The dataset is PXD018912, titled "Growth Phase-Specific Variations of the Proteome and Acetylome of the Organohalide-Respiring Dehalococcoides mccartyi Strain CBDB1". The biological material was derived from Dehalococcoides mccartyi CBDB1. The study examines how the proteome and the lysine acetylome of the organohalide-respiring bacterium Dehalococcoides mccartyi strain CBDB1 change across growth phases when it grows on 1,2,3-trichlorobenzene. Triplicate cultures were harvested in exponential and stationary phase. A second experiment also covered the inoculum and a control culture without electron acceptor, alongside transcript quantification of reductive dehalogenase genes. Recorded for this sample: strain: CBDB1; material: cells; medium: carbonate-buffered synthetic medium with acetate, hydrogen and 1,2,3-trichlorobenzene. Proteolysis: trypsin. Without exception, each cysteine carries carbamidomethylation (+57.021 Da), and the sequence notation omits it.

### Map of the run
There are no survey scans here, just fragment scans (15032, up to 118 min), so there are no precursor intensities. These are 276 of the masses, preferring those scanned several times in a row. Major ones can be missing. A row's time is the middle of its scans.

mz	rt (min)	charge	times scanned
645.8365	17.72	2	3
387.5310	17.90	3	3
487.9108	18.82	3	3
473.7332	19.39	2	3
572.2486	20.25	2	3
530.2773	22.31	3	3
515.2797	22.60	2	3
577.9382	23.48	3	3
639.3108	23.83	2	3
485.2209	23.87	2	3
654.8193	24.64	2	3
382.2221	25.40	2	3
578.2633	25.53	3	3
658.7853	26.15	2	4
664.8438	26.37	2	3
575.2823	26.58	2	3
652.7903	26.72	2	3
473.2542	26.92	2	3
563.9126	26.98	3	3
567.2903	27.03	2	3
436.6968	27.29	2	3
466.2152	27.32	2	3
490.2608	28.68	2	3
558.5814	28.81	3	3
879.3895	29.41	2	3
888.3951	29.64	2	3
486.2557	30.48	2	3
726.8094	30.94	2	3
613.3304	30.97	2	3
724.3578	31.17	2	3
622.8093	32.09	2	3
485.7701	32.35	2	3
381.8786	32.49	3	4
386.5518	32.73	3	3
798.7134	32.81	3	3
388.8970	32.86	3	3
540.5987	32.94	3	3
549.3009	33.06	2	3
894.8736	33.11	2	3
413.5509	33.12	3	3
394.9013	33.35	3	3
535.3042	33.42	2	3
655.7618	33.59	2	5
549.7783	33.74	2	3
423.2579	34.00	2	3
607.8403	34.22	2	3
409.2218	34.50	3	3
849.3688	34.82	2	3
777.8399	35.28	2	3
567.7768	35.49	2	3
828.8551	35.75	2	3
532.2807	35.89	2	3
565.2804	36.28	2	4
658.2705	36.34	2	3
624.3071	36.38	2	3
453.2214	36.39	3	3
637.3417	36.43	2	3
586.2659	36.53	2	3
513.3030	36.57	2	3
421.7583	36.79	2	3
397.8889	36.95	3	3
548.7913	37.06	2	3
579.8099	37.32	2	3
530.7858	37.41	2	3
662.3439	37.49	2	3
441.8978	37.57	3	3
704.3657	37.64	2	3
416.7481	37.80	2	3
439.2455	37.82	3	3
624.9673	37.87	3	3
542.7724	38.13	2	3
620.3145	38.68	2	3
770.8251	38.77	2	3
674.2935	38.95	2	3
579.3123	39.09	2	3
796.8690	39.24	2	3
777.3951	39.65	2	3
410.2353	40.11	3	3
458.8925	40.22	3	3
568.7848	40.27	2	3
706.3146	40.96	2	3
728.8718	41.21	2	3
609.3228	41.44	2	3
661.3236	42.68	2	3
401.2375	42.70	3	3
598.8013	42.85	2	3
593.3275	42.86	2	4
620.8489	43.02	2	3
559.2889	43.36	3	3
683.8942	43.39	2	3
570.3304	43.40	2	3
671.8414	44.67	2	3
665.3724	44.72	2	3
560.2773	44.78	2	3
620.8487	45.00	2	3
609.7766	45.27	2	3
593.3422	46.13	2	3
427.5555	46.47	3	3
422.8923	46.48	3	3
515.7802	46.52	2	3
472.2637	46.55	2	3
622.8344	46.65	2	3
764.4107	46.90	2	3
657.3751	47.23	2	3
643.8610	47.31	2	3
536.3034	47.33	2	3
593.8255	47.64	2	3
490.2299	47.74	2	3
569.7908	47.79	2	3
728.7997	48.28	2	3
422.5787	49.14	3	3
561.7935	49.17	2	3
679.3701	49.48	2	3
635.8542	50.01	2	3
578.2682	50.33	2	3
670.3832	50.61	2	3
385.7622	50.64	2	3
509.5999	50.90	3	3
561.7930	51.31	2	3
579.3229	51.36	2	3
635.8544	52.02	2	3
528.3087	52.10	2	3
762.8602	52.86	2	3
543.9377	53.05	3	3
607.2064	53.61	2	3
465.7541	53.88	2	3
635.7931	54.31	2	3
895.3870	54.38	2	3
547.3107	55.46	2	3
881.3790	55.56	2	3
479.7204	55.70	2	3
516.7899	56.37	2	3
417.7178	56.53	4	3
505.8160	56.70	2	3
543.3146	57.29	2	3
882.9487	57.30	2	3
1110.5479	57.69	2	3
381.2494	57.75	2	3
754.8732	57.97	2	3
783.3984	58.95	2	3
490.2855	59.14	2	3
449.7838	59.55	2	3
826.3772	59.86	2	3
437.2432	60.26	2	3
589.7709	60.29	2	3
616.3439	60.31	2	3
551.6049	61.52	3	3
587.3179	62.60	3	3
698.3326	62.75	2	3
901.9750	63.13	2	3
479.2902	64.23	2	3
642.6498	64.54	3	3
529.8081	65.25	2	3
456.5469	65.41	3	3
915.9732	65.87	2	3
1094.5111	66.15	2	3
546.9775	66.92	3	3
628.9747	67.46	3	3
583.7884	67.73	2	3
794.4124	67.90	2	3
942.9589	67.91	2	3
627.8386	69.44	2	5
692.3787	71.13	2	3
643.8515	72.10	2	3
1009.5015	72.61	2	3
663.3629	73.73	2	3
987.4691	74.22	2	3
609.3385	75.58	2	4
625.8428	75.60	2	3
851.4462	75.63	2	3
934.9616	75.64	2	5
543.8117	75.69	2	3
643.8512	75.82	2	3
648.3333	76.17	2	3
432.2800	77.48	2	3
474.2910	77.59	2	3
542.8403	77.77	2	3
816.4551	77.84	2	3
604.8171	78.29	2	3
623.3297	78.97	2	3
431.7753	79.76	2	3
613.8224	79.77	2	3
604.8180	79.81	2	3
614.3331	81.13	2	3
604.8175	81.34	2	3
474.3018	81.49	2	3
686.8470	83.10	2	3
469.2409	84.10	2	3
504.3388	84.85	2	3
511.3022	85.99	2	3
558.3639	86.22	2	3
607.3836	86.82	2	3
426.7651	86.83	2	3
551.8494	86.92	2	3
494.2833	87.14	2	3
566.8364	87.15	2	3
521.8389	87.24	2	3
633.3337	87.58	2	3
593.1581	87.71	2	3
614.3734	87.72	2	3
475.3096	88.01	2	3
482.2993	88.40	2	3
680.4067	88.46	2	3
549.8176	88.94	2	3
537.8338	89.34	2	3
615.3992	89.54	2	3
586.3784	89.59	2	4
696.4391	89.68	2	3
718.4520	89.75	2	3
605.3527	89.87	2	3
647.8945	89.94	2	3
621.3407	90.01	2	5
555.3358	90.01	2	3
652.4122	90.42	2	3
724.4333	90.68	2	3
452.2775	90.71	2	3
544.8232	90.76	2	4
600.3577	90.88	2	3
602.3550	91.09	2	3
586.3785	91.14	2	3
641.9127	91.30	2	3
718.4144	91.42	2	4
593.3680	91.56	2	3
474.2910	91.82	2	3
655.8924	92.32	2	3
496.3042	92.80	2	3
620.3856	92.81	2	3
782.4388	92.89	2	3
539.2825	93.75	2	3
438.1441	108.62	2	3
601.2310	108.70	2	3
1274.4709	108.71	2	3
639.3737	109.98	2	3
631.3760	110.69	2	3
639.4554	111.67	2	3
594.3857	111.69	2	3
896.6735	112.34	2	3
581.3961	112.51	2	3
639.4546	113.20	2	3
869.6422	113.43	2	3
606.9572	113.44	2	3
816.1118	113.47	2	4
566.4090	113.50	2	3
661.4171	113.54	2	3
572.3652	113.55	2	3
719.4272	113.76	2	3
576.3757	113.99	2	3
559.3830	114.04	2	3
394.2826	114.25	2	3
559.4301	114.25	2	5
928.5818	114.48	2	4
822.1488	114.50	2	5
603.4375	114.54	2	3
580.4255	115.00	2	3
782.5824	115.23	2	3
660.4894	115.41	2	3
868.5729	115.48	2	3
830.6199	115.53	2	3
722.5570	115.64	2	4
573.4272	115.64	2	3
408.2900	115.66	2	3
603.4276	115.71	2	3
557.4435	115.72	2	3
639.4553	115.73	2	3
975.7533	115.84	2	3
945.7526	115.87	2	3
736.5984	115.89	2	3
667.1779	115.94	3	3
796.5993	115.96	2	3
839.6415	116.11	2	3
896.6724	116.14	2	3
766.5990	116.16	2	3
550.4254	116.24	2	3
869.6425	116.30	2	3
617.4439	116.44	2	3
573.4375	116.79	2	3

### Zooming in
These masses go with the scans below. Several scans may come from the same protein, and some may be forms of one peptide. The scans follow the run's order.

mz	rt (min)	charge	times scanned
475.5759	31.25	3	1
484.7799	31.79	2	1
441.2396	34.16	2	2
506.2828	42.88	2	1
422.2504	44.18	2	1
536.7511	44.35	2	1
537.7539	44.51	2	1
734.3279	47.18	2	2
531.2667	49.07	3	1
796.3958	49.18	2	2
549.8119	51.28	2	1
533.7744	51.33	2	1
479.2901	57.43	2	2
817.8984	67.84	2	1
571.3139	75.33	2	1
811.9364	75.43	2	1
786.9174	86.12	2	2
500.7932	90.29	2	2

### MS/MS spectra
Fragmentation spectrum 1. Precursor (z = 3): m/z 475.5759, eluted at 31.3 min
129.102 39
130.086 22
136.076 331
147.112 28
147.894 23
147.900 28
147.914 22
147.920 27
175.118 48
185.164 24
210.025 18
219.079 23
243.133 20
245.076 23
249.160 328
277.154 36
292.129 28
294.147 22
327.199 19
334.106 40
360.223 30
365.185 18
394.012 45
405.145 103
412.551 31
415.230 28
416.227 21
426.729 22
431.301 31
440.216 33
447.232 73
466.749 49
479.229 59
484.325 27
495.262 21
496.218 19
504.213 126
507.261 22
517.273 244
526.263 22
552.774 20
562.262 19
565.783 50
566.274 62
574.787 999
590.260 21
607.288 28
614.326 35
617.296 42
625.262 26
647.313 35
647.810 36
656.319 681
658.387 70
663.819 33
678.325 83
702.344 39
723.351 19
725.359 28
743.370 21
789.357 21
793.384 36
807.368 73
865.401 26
Top hit: LYDTTLRDGSQR [0.99]
From: Citramalate synthase (cbdbA803, A0A916KMD2)
Identified fragments:
imm(Y) 136.076
y1 175.118
a2 249.160
b2 277.154
y7^2 416.227
y4 447.232
y8^2 466.749
y9^2 517.273
b10-H2O^2 552.774
y5 562.262
y10-H2O^2 565.783
y10-NH3^2 566.274
y10^2 574.787
b11-NH3^2 617.296
y11-H2O^2 647.313
y11-NH3^2 647.810
y11^2 656.319
Looks chimeric with: M[Oxidation]ADAVIEAQNAM[Oxidation]K, charge 3, m/z 475.22; its peaks: y1 147.112, b2 219.079, y2 294.147, b3 334.106, y3 365.185, b4 405.145, y4 479.229, b5 504.213, y5 607.288, y6 678.325, y7 807.368

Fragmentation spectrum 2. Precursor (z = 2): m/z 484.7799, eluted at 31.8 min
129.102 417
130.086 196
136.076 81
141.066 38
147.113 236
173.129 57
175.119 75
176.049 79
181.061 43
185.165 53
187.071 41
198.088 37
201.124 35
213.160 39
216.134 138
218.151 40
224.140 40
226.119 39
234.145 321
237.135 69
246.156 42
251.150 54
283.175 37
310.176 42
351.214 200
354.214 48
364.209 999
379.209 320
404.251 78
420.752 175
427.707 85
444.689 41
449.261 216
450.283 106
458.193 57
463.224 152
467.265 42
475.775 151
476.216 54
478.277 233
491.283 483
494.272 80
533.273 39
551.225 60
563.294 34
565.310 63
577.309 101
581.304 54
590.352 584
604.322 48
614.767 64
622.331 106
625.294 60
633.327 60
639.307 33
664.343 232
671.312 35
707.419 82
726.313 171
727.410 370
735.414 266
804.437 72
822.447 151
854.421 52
Top hit: AGLHVSGLSK [0.99]
From: Citramalate synthase (cbdbA803, A0A916KMD2)
Identified fragments:
y1-H2O 129.102
y1-NH3 130.086
y1 147.113
internal-LS-CO 173.129
internal-LS 201.124
y2-H2O 216.134
b3-H2O 224.140
y2 234.145
internal-HV 237.135
internal-LH 251.150
a4 351.214
y7^2 364.209
b4 379.209
y4 404.251
y8^2 420.752
y9^2 449.261
a5 450.283
p-H2O^2 475.775
b5 478.277
y5 491.283
b6 565.310
y6 590.352
b7-H2O 604.322
b7 622.331
a8 707.419
y7 727.410
b8 735.414
b9-H2O 804.437
b9 822.447

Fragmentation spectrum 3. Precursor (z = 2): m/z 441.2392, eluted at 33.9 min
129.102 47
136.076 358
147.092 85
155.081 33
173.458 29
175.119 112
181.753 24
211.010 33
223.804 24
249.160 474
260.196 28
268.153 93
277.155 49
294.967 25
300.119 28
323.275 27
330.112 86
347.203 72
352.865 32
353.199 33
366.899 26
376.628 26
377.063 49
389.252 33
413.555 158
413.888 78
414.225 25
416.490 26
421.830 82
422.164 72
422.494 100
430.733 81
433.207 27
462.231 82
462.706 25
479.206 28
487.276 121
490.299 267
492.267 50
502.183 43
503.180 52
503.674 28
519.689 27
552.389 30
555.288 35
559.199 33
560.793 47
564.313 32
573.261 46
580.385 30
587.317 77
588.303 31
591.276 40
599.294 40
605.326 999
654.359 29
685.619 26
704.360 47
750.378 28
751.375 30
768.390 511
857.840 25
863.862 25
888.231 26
Top hit: LYDTTLR [0.98]
From: Citramalate synthase (cbdbA803, A0A916KMD2)
Identified fragments:
imm(Y) 136.076
y1 175.119
a2 249.160
b2 277.155
y3 389.252
y4 490.299
y5-H2O 587.317
y5-NH3 588.303
y5 605.326
y6-H2O 750.378
y6 768.390

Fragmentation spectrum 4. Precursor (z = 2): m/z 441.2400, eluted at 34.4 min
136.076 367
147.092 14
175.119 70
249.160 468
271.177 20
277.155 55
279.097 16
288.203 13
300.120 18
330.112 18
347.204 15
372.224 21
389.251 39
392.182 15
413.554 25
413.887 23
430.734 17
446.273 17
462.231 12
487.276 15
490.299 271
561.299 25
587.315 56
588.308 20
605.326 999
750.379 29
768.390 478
Same precursor as scan 3. Recurring here: scan 3's b2, y1, y3, y4, y5 and y6.
Top hit: LYDTTLR [0.99]
From: Citramalate synthase (cbdbA803, A0A916KMD2)
Identified fragments:
imm(Y) 136.076
y1 175.119
a2 249.160
y2-NH3 271.177
b2 277.155
internal-YD 279.097
y2 288.203
y3-NH3 372.224
y3 389.251
b3 392.182
y4 490.299
y5-H2O 587.315
y5 605.326
y6-H2O 750.379
y6 768.390

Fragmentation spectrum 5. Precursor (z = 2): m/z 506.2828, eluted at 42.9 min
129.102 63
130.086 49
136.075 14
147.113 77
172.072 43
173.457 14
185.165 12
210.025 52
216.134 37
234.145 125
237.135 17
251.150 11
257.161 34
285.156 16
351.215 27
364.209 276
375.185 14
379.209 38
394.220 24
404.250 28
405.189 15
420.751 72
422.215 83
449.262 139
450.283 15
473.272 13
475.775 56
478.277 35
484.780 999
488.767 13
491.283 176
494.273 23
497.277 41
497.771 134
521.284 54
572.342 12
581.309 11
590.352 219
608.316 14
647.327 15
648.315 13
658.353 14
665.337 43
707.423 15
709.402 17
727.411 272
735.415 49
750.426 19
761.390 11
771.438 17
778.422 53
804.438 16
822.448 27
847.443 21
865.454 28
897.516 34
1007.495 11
Relative to scan 2, this peptide measures about 43.01 Da heavier. Shared peaks include that scan's y2, y4, y5, y6, y7, y7^2, y8^2 and y9^2. Moved by the same mass: scan 2's b4 to 422.215, b5 to 521.284, b6 to 608.316, b7 to 665.337, b8 to 778.422.
Top hit: [Carbamyl]-AGLHVSGLSK [0.85]
From: Citramalate synthase (cbdbA803, A0A916KMD2)
Identified fragments:
y1-H2O 129.102
y1-NH3 130.086
y1 147.113
b2 172.072
y2-H2O 216.134
y2 234.145
internal-HV 237.135
internal-LH 251.150
a3 257.161
b3 285.156
y7^2 364.209
a4 394.220
y4 404.250
y8^2 420.751
b4 422.215
y9^2 449.262
y5-H2O 473.272
y5 491.283
p-H2O^2 497.277
p-NH3^2 497.771
b5 521.284
y6-H2O 572.342
y6 590.352
b6 608.316
b7-H2O 647.327
b7 665.337
y7-H2O 709.402
y7 727.411
a8 750.426
b8 778.422
b9-H2O 847.443
b9 865.454
y9 897.516

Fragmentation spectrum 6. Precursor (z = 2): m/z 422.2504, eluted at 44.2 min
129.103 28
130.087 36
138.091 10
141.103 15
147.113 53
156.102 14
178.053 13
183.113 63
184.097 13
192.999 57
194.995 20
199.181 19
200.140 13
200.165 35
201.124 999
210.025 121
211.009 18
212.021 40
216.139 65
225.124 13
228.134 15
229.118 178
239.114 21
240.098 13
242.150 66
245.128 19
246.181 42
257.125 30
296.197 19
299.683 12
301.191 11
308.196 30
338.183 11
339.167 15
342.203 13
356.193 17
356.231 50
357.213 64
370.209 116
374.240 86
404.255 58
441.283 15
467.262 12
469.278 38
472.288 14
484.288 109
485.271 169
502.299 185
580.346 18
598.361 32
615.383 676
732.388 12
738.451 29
Top hit: DLLQQVK [0.99]
From: Citramalate synthase (cbdbA803, A0A916KMD2)
Identified fragments:
y1-H2O 129.103
y1-NH3 130.087
y1 147.113
internal-QV-CO 200.140
a2 201.124
internal-QV 228.134
b2 229.118
internal-LQ 242.150
y2 246.181
internal-QQ 257.125
y5-NH3^2 299.683
y5^2 308.196
b3 342.203
internal-QQV 356.193
y3-H2O 356.231
y3-NH3 357.213
internal-LQQ 370.209
y3 374.240
internal-LQQV 469.278
y4-H2O 484.288
y4-NH3 485.271
y4 502.299
y5-NH3 598.361
y5 615.383

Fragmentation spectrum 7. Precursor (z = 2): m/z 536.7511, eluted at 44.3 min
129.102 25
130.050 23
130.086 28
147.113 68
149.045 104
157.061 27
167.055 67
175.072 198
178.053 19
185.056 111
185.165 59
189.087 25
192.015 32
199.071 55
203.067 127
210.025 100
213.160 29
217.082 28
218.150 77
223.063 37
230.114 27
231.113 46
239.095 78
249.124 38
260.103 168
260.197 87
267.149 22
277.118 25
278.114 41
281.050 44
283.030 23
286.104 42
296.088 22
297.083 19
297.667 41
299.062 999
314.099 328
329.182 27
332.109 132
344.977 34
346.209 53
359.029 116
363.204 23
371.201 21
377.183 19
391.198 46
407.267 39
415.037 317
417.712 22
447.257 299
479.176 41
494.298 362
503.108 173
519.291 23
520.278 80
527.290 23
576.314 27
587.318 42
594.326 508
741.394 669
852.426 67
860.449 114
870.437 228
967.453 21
Top hit: DSEFFTQAK [0.99]
From: Citramalate synthase (cbdbA803, A0A916KMD2)
Identified fragments:
y1-H2O 129.102
y1-NH3 130.086
y1 147.113
a2 175.072
b2-H2O 185.056
internal-SE-CO 189.087
internal-SE-H2O 199.071
b2 203.067
internal-SE 217.082
y2 218.150
internal-TQ 230.114
internal-FT-H2O 231.113
internal-FT 249.124
internal-EF 277.118
y5^2 297.667
b3-H2O 314.099
y3-NH3 329.182
b3 332.109
y3 346.209
y6^2 371.201
internal-FTQ 377.183
y4 447.257
b4 479.176
y5-H2O 576.314
y5 594.326
y6 741.394
y7-H2O 852.426
y7 870.437

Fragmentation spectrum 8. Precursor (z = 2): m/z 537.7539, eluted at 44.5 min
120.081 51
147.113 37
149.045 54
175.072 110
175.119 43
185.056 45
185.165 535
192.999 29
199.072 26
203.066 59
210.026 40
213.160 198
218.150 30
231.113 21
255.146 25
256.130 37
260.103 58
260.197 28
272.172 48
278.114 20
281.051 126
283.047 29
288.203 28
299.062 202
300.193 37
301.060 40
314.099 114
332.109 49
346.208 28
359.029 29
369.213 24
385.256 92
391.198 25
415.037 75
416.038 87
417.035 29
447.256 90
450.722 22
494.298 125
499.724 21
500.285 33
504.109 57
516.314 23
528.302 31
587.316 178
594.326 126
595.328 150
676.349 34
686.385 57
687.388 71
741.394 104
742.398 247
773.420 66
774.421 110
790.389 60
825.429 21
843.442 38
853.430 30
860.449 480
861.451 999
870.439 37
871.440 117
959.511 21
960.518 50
Top hit: DSEFFTQAK isolated at M+2 [0.90]
From: Citramalate synthase (cbdbA803, A0A916KMD2)
Identified fragments:
imm(F) 120.081
y1 147.113
a2 175.072
b2-H2O 185.056
b2 203.066
y2 218.150
b3-H2O 314.099
b3 332.109
y3 346.208
y4 447.256
y5 594.326
y5 M+1 595.328
y6 741.394
y6 M+1 742.398
y7 870.439
y7 M+1 871.440

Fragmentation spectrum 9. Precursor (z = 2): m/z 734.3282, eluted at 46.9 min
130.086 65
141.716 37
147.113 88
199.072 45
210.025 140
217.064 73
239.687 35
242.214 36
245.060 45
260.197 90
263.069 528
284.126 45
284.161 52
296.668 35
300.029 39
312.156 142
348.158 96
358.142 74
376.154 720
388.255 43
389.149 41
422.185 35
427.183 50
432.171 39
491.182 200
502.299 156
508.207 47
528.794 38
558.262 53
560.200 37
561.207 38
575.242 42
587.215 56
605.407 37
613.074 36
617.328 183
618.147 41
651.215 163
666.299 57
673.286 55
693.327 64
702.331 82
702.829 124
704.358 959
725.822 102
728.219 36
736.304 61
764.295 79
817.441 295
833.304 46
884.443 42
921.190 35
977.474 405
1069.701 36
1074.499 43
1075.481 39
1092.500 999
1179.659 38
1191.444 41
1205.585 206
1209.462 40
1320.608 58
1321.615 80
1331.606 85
Top hit: M[Oxidation]DIDCISDNQLK [0.99]
From: Citramalate synthase (cbdbA803, A0A916KMD2)
Identified fragments:
y1-NH3 130.086
y1 147.113
b2-CH4SO 199.072
b2-H2O 245.060
y2 260.197
b2 263.069
b3-CH4SO 312.156
a3 348.158
b3-H2O 358.142
b3 376.154
y3 388.255
internal-IDC 389.149
b4-CH4SO 427.183
b4 491.182
y4 502.299
b5-CH4SO 587.215
y5 617.328
b5 651.215
p-CH4SO^2 702.331
p-CH4SO^2 M+1 702.829
y6 704.358
a6 736.304
b6 764.295
y7 817.441
y8 977.474
y9-H2O 1074.499
y9-NH3 1075.481
y9 1092.500
y10 1205.585
y11 1320.608
y11 M+1 1321.615

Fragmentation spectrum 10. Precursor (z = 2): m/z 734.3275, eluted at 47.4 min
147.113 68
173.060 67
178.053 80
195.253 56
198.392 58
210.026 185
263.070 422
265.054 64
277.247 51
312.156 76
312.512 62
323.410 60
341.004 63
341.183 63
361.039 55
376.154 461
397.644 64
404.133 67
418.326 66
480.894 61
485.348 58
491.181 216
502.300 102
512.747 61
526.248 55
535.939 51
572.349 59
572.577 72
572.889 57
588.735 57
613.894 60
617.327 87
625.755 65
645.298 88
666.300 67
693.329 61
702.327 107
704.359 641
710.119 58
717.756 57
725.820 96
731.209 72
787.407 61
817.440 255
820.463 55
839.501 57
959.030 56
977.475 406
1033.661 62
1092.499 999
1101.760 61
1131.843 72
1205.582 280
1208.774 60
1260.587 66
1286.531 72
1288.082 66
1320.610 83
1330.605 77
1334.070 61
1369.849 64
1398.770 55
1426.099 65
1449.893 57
Same precursor as scan 9. Recurring here: that scan's y4, y5, y6, y7, y8, y9, y10 and y11.
Top hit: M[Oxidation]DIDCISDNQLK [0.99]
From: Citramalate synthase (cbdbA803, A0A916KMD2)
Identified fragments:
y1 147.113
b2 263.070
b3-CH4SO 312.156
b3 376.154
b4 491.181
y4 502.300
y5 617.327
p-CH4SO^2 702.327
y6 704.359
p-NH3^2 725.820
y7 817.440
y8 977.475
y9 1092.499
y10 1205.582
y11 1320.610

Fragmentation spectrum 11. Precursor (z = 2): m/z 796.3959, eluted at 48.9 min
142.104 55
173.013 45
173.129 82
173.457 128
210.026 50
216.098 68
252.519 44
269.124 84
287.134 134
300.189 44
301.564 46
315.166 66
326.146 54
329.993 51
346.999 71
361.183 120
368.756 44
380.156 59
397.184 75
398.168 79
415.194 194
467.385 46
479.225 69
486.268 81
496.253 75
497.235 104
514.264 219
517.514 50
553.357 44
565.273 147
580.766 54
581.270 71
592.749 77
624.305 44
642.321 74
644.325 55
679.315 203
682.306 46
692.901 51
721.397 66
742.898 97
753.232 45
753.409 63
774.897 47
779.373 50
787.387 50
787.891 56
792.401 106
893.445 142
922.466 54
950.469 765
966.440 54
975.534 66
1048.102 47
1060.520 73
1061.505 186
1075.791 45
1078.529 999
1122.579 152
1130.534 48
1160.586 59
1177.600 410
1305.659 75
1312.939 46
Top hit: AGASQVQGTINGFGER [0.99]
From: Citramalate synthase (cbdbA803, A0A916KMD2)
Identified fragments:
internal-SQ 216.098
b4-H2O 269.124
b4 287.134
internal-SQV 315.166
y3 361.183
b5-H2O 397.184
b5-NH3 398.168
b5 415.194
a6 486.268
b6-H2O 496.253
b6-NH3 497.235
b6 514.264
y5 565.273
b7-H2O 624.305
b7 642.321
y12-H2O^2 644.325
y6 679.315
p-H2O^2 787.387
p-NH3^2 787.891
y7 792.401
y8 893.445
y9 950.469
y10-H2O 1060.520
y10-NH3 1061.505
y10 1078.529
y11 1177.600
y12 1305.659

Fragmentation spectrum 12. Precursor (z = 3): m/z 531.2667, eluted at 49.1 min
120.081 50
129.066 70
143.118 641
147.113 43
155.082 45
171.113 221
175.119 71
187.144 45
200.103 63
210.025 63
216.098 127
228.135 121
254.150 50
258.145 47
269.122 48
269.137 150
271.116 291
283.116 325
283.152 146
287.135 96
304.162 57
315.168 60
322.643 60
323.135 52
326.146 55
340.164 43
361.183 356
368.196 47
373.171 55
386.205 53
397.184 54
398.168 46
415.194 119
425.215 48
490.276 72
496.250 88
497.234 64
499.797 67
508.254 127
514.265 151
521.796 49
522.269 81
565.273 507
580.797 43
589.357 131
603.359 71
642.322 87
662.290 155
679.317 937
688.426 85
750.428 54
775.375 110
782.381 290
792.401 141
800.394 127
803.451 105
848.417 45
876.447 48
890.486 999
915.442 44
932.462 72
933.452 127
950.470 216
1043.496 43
The same neutral mass as scan 11, in a different charge state and at about the same time. Recurring here: scan 11's b5, b6, b7, y3, y5, y6, y7 and y9.
Top hit: AGASQVQGTINGFGER [0.99]
From: Citramalate synthase (cbdbA803, A0A916KMD2)
Identified fragments:
imm(F) 120.081
b2 129.066
y1 175.119
b3 200.103
internal-SQ 216.098
internal-QV 228.135
b4-H2O 269.122
b4 287.135
y2 304.162
internal-SQV 315.168
y6^2 340.164
y3 361.183
internal-ASQV 386.205
b5-H2O 397.184
b5-NH3 398.168
b5 415.194
b6-H2O 496.250
b6-NH3 497.234
y4 508.254
b6 514.265
y5 565.273
b7 642.322
y6-NH3 662.290
y6 679.317
y7-NH3 775.375
b9-H2O 782.381
y7 792.401
b9 800.394
y9-H2O 932.462
y9-NH3 933.452
y9 950.470

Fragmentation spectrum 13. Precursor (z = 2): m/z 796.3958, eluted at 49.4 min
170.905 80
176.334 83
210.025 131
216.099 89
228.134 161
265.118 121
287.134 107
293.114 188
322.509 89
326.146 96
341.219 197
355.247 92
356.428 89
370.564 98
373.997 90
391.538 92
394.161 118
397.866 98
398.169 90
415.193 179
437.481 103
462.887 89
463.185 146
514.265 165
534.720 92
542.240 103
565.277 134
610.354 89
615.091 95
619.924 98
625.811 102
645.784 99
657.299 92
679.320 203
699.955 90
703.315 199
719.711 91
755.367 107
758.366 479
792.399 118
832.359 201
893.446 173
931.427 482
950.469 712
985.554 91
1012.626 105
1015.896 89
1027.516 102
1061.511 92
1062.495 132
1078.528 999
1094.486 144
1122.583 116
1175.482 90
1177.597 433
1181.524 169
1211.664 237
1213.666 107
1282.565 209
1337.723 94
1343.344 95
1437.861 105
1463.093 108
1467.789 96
The same precursor as scan 11. The peaks in common include scan 11's b6, y5, y6, y7, y8, y9, y10 and y11.
Top hit: AGASQVQGTINGFGER [0.99]
From: Citramalate synthase (cbdbA803, A0A916KMD2)
Identified fragments:
internal-GAS 216.099
b4 287.134
b5-NH3 398.169
b5 415.193
b6 514.265
y5 565.277
y6 679.320
y7 792.399
y8 893.446
y9 950.469
b11 1027.516
y10-NH3 1061.511
y10 1078.528
y11 1177.597

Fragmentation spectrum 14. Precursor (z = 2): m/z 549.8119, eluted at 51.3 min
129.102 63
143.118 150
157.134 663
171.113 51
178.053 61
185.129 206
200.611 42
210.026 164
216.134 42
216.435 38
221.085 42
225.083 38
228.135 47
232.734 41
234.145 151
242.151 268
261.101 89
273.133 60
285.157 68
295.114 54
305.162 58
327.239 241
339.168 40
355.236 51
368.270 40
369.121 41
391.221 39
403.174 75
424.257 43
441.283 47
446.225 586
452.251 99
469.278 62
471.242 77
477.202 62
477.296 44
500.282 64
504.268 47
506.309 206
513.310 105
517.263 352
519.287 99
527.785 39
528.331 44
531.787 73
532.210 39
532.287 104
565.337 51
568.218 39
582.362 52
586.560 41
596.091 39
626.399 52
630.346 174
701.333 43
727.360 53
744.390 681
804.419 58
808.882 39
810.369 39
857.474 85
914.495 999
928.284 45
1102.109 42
Top hit: AIGINLAPDSK [0.99]
From: Citramalate synthase (cbdbA803, A0A916KMD2)
Identified fragments:
y1-H2O 129.102
internal-IG-CO 143.118
a2 157.134
internal-IG 171.113
b2 185.129
y2-H2O 216.134
internal-IN 228.135
y2 234.145
b3 242.151
internal-GIN 285.157
a4 327.239
b4 355.236
a5 441.283
y4 446.225
b5-NH3 452.251
b5 469.278
y5 517.263
b6-NH3 565.337
b6 582.362
y6 630.346
y7-NH3 727.360
y7 744.390
y8 857.474
y9 914.495

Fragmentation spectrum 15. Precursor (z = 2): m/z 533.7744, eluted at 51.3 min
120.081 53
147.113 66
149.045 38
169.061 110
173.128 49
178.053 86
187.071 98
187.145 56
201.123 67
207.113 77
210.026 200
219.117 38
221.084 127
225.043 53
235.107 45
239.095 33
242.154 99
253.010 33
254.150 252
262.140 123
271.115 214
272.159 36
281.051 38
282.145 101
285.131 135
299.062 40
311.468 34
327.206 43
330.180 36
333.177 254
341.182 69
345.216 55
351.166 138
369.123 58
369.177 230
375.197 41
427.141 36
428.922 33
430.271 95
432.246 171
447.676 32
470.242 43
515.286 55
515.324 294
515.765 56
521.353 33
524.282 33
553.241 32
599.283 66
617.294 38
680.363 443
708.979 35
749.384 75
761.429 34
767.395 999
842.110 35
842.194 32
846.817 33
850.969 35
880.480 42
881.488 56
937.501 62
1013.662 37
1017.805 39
Top hit: EGISFTVADK [0.99]
From: Citramalate synthase (cbdbA803, A0A916KMD2)
Identified fragments:
imm(F) 120.081
y1 147.113
b2-H2O 169.061
internal-IS-CO 173.128
b2 187.071
internal-IS 201.123
internal-SF-CO 207.113
internal-SF 235.107
y2 262.140
a3 272.159
b3-H2O 282.145
y3 333.177
b4-H2O 369.177
y7-H2O^2 375.197
y4 432.246
y5-H2O 515.286
b6-H2O 617.294
y6 680.363
y7-H2O 749.384
y7 767.395
y8 880.480
y9 937.501

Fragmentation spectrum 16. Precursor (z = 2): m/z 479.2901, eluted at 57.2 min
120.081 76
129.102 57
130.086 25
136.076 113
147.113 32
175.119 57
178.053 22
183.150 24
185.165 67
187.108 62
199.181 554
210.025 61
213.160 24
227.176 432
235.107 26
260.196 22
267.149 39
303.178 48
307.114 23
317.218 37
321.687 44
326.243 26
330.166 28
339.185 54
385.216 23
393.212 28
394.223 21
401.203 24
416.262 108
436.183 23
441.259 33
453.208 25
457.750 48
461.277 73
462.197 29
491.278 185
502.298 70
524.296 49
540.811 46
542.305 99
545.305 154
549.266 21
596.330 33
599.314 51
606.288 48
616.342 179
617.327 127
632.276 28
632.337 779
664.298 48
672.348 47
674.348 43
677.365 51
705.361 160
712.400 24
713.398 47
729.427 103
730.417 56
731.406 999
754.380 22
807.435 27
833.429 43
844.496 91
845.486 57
Top hit: LLVSELAGR [0.99]
From: Citramalate synthase (cbdbA803, A0A916KMD2)
Identified fragments:
y1 175.119
internal-LV-CO 185.165
internal-VS 187.108
a2 199.181
internal-LV 213.160
b2 227.176
y3 303.178
b3 326.243
internal-SEL 330.166
internal-SELA 401.203
y4 416.262
y5 545.305
y6 632.337
y7-H2O 713.398
y7 731.406
y8 844.496
Looks chimeric with: GKEFSGVLNGQGLK, charge 3, m/z 478.60; its peaks: y1 147.113, y2 260.196, y3 317.218, y5 502.298, b5 549.266, b6 606.288, y6 616.342, b7 705.361, y7 729.427

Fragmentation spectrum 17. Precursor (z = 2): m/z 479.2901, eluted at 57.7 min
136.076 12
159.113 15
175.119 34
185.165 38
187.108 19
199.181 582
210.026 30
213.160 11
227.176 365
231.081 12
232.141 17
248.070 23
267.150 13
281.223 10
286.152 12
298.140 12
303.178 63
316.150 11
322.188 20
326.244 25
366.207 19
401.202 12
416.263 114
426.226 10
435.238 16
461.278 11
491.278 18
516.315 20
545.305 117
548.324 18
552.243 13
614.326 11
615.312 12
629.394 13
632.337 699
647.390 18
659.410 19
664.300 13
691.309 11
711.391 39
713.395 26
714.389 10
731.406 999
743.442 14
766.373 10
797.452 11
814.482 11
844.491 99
Same precursor as scan 16. Recurring here: scan 16's b3, y1, y3, y4, y5, y6, y7 and y8.
Top hit: LLVSELAGR [0.99]
From: Citramalate synthase (cbdbA803, A0A916KMD2)
Identified fragments:
internal-VS-CO 159.113
y1 175.119
internal-LV-CO 185.165
internal-VS 187.108
a2 199.181
internal-LV 213.160
b2 227.176
y2 232.141
y3-NH3 286.152
internal-VSE-H2O 298.140
y3 303.178
internal-VSE 316.150
b3 326.244
y7^2 366.207
internal-SELA 401.202
y4 416.263
y5 545.305
y6-H2O 614.326
y6-NH3 615.312
y6 632.337
y7-H2O 713.395
y7 731.406
y8 844.491

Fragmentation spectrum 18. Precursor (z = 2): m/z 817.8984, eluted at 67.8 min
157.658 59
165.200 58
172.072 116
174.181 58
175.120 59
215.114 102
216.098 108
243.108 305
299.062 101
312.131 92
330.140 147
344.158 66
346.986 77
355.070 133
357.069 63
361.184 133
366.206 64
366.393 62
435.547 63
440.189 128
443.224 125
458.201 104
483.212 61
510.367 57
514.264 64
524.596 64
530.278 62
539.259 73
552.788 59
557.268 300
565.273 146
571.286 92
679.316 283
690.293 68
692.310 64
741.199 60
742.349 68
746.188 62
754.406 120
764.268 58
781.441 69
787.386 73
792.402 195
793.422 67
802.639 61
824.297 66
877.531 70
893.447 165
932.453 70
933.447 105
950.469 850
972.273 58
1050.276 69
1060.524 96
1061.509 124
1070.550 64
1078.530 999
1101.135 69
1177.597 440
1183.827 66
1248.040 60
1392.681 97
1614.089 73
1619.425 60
Compared with scan 12, this peptide measures about 43.00 Da heavier. Shared peaks include scan 12's y1, y3, y5, y6, y7 and y9. Shifted by that mass: scan 12's b2 to 172.072, b3 to 243.108, b4 to 330.140, b5 to 458.201, b6 to 557.268.
Top hit: [Carbamyl]-AGASQVQGTINGFGER [0.85]
From: Citramalate synthase (cbdbA803, A0A916KMD2)
Identified fragments:
b2 172.072
y1 175.120
a3 215.114
internal-SQ 216.098
b3 243.108
b4-H2O 312.131
b4 330.140
y3-NH3 344.158
y3 361.184
b5-H2O 440.189
internal-SQVQ 443.224
b5 458.201
b6-H2O 539.259
b6 557.268
y5 565.273
y6 679.316
b8 742.349
y7 792.402
y8 893.447
y9-H2O 932.453
y9-NH3 933.447
y9 950.469
y10-H2O 1060.524
y10-NH3 1061.509
y10 1078.530
y11 1177.597
y13 1392.681

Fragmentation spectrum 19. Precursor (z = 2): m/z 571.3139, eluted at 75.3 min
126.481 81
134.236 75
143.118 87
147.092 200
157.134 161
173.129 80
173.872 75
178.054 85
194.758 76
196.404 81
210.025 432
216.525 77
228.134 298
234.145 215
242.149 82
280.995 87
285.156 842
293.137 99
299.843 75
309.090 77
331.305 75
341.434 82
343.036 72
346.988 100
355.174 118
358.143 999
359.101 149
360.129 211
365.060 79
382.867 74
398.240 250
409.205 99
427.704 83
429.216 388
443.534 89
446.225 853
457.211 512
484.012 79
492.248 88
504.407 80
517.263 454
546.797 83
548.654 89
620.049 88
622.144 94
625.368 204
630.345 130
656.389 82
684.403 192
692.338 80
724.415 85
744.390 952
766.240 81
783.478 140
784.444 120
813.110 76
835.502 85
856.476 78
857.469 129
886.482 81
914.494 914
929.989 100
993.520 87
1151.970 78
Against scan 14, the neutral mass is about 43.00 Da heavier. Recurring here: scan 14's y2, y4, y5, y6, y7, y8 and y9. Moved by the same mass: scan 14's b2 to 228.134, b3 to 285.156, b4 to 398.240, b6 to 625.368.
Top hit: [Carbamyl]-AIGINLAPDSK [0.85]
From: Citramalate synthase (cbdbA803, A0A916KMD2)
Identified fragments:
b2 228.134
y2 234.145
b3 285.156
b4 398.240
y4 446.225
y5 517.263
b6 625.368
y6 630.345
y7 744.390
y8 857.469
y9 914.494

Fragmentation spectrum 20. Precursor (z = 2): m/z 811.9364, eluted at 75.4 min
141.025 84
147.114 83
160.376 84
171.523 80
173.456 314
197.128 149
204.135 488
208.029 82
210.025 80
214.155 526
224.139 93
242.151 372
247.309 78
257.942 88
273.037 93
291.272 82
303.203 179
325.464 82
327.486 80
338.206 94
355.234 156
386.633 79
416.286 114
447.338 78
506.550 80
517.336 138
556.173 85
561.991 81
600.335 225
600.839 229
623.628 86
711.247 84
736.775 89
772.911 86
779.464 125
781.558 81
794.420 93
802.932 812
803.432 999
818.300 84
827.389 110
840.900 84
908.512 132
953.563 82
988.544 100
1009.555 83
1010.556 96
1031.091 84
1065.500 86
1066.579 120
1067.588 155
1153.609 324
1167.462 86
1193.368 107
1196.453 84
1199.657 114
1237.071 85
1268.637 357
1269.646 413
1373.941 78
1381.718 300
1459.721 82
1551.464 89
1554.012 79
Top hit: QLIDSGTEYVTLVGK [0.99]
From: Citramalate synthase (cbdbA803, A0A916KMD2)
Identified fragments:
y1 147.114
y2 204.135
a2 214.155
b2-H2O 224.139
b2 242.151
y3 303.203
b3-NH3 338.206
b3 355.234
y4 416.286
y5 517.336
y7 779.464
p-H2O^2 802.932
p-NH3^2 803.432
y8 908.512
y9 1009.555
y9 M+1 1010.556
y10 1066.579
y10 M+1 1067.588
y11 1153.609
y12 1268.637
y12 M+1 1269.646
y13 1381.718
b14-NH3 1459.721

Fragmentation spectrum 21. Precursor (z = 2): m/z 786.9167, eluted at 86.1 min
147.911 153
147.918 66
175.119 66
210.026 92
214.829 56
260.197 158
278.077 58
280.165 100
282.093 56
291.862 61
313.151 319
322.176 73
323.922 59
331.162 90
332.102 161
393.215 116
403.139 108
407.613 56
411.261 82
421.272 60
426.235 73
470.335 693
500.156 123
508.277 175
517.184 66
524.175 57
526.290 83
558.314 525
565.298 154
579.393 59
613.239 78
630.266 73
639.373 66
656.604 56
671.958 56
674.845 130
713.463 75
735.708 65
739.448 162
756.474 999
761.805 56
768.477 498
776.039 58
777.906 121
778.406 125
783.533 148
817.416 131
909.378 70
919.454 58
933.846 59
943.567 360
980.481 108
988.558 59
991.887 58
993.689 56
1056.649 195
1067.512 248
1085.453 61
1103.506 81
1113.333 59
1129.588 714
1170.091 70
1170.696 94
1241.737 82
Top hit: CGNANLCSIIPILK [0.99]
From: Citramalate synthase (cbdbA803, A0A916KMD2)
Identified fragments:
y2 260.197
b3 332.102
b4 403.139
internal-SIIP 411.261
y4 470.335
b5-NH3 500.156
b5 517.184
b6-NH3 613.239
b6 630.266
p-H2O^2 777.906
p-NH3^2 778.406
y7 783.533
y8 943.567
y9 1056.649
b10 1103.506
y10 1170.696
y11 1241.737

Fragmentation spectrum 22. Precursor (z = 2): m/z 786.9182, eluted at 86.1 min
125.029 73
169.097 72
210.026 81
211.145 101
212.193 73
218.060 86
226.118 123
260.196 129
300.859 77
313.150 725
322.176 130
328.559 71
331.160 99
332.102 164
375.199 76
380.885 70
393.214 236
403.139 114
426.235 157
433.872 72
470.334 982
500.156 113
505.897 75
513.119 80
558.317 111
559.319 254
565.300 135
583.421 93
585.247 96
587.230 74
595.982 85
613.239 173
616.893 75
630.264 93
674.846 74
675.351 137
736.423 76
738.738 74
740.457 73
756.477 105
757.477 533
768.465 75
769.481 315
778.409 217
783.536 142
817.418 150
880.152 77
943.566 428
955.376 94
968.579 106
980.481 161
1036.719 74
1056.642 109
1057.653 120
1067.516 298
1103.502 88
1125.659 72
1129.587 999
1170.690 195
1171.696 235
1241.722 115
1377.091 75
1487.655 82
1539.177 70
Same precursor as scan 21 and at about the same time. The peaks in common include scan 21's b10, y2, y4, y7, y8, y9, y10 and y11.
Top hit: CGNANLCSIIPILK [0.99]
From: Citramalate synthase (cbdbA803, A0A916KMD2)
Identified fragments:
b2 218.060
y2 260.196
b3 332.102
b4 403.139
y4 470.334
b5-NH3 500.156
y5 583.421
b6-NH3 613.239
b6 630.264
p-NH3^2 778.409
y7 783.536
y8 943.566
y9 1056.642
y9 M+1 1057.653
b10 1103.502
y10 1170.690
y10 M+1 1171.696
y11 1241.722

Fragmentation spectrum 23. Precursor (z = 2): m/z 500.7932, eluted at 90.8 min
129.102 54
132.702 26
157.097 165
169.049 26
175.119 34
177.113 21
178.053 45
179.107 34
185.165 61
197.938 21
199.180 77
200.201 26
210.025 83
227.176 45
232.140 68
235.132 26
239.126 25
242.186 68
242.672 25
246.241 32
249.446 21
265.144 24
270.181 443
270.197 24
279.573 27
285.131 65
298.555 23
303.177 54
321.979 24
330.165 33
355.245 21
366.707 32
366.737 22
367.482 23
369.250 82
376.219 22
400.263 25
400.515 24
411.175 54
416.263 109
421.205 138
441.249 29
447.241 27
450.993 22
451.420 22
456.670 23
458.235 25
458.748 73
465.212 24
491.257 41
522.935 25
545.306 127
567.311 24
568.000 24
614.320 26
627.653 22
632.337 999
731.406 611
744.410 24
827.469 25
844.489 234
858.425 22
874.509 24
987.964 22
Relative to scan 16, this peptide measures about 43.01 Da heavier. Shared peaks include scan 16's y1, y3, y4, y5, y6, y7 and y8. Moved by the same mass: that scan's b2 to 270.181, b3 to 369.250.
Top hit: [Carbamyl]-LLVSELAGR [0.85]
From: Citramalate synthase (cbdbA803, A0A916KMD2)
Identified fragments:
a1 129.102
b1 157.097
y1 175.119
y2 232.140
a2 242.186
b2 270.181
y3 303.177
internal-SEL 330.165
b3 369.250
y4 416.263
y5 545.306
b5-H2O 567.311
y6-H2O 614.320
y6 632.337
y7 731.406
y8-NH3 827.469
y8 844.489

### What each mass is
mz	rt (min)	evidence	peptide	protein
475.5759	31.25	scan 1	LYDTTLRDGSQR	cbdbA803
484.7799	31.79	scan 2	AGLHVSGLSK	cbdbA803
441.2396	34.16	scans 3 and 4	LYDTTLR	cbdbA803
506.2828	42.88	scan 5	[Carbamyl]-AGLHVSGLSK	cbdbA803
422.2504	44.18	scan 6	DLLQQVK	cbdbA803
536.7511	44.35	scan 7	DSEFFTQAK	cbdbA803
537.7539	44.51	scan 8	DSEFFTQAK isolated at M+2	cbdbA803
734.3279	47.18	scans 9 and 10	M[Oxidation]DIDCISDNQLK	cbdbA803
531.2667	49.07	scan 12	AGASQVQGTINGFGER	cbdbA803
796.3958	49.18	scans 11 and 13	AGASQVQGTINGFGER	cbdbA803
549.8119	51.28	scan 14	AIGINLAPDSK	cbdbA803
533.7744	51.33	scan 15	EGISFTVADK	cbdbA803
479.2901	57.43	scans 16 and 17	LLVSELAGR	cbdbA803
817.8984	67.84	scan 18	[Carbamyl]-AGASQVQGTINGFGER	cbdbA803
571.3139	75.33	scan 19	[Carbamyl]-AIGINLAPDSK	cbdbA803
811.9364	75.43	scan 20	QLIDSGTEYVTLVGK	cbdbA803
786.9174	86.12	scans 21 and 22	CGNANLCSIIPILK	cbdbA803
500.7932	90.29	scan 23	[Carbamyl]-LLVSELAGR	cbdbA803

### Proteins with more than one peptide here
- Scans 1, 2, 3, 4, 5, 6, 7, 8, 9, 10, 11, 12, 13, 14, 15, 16, 17, 18, 19, 20, 21, 22 and 23: 12 peptides of Citramalate synthase (cbdbA803, A0A916KMD2). These scans cover residues 5-26, 52-60, 90-104, 222-251, 254-265, 298-307, 326-334, 343-353 and 357-363 of its 533 residues.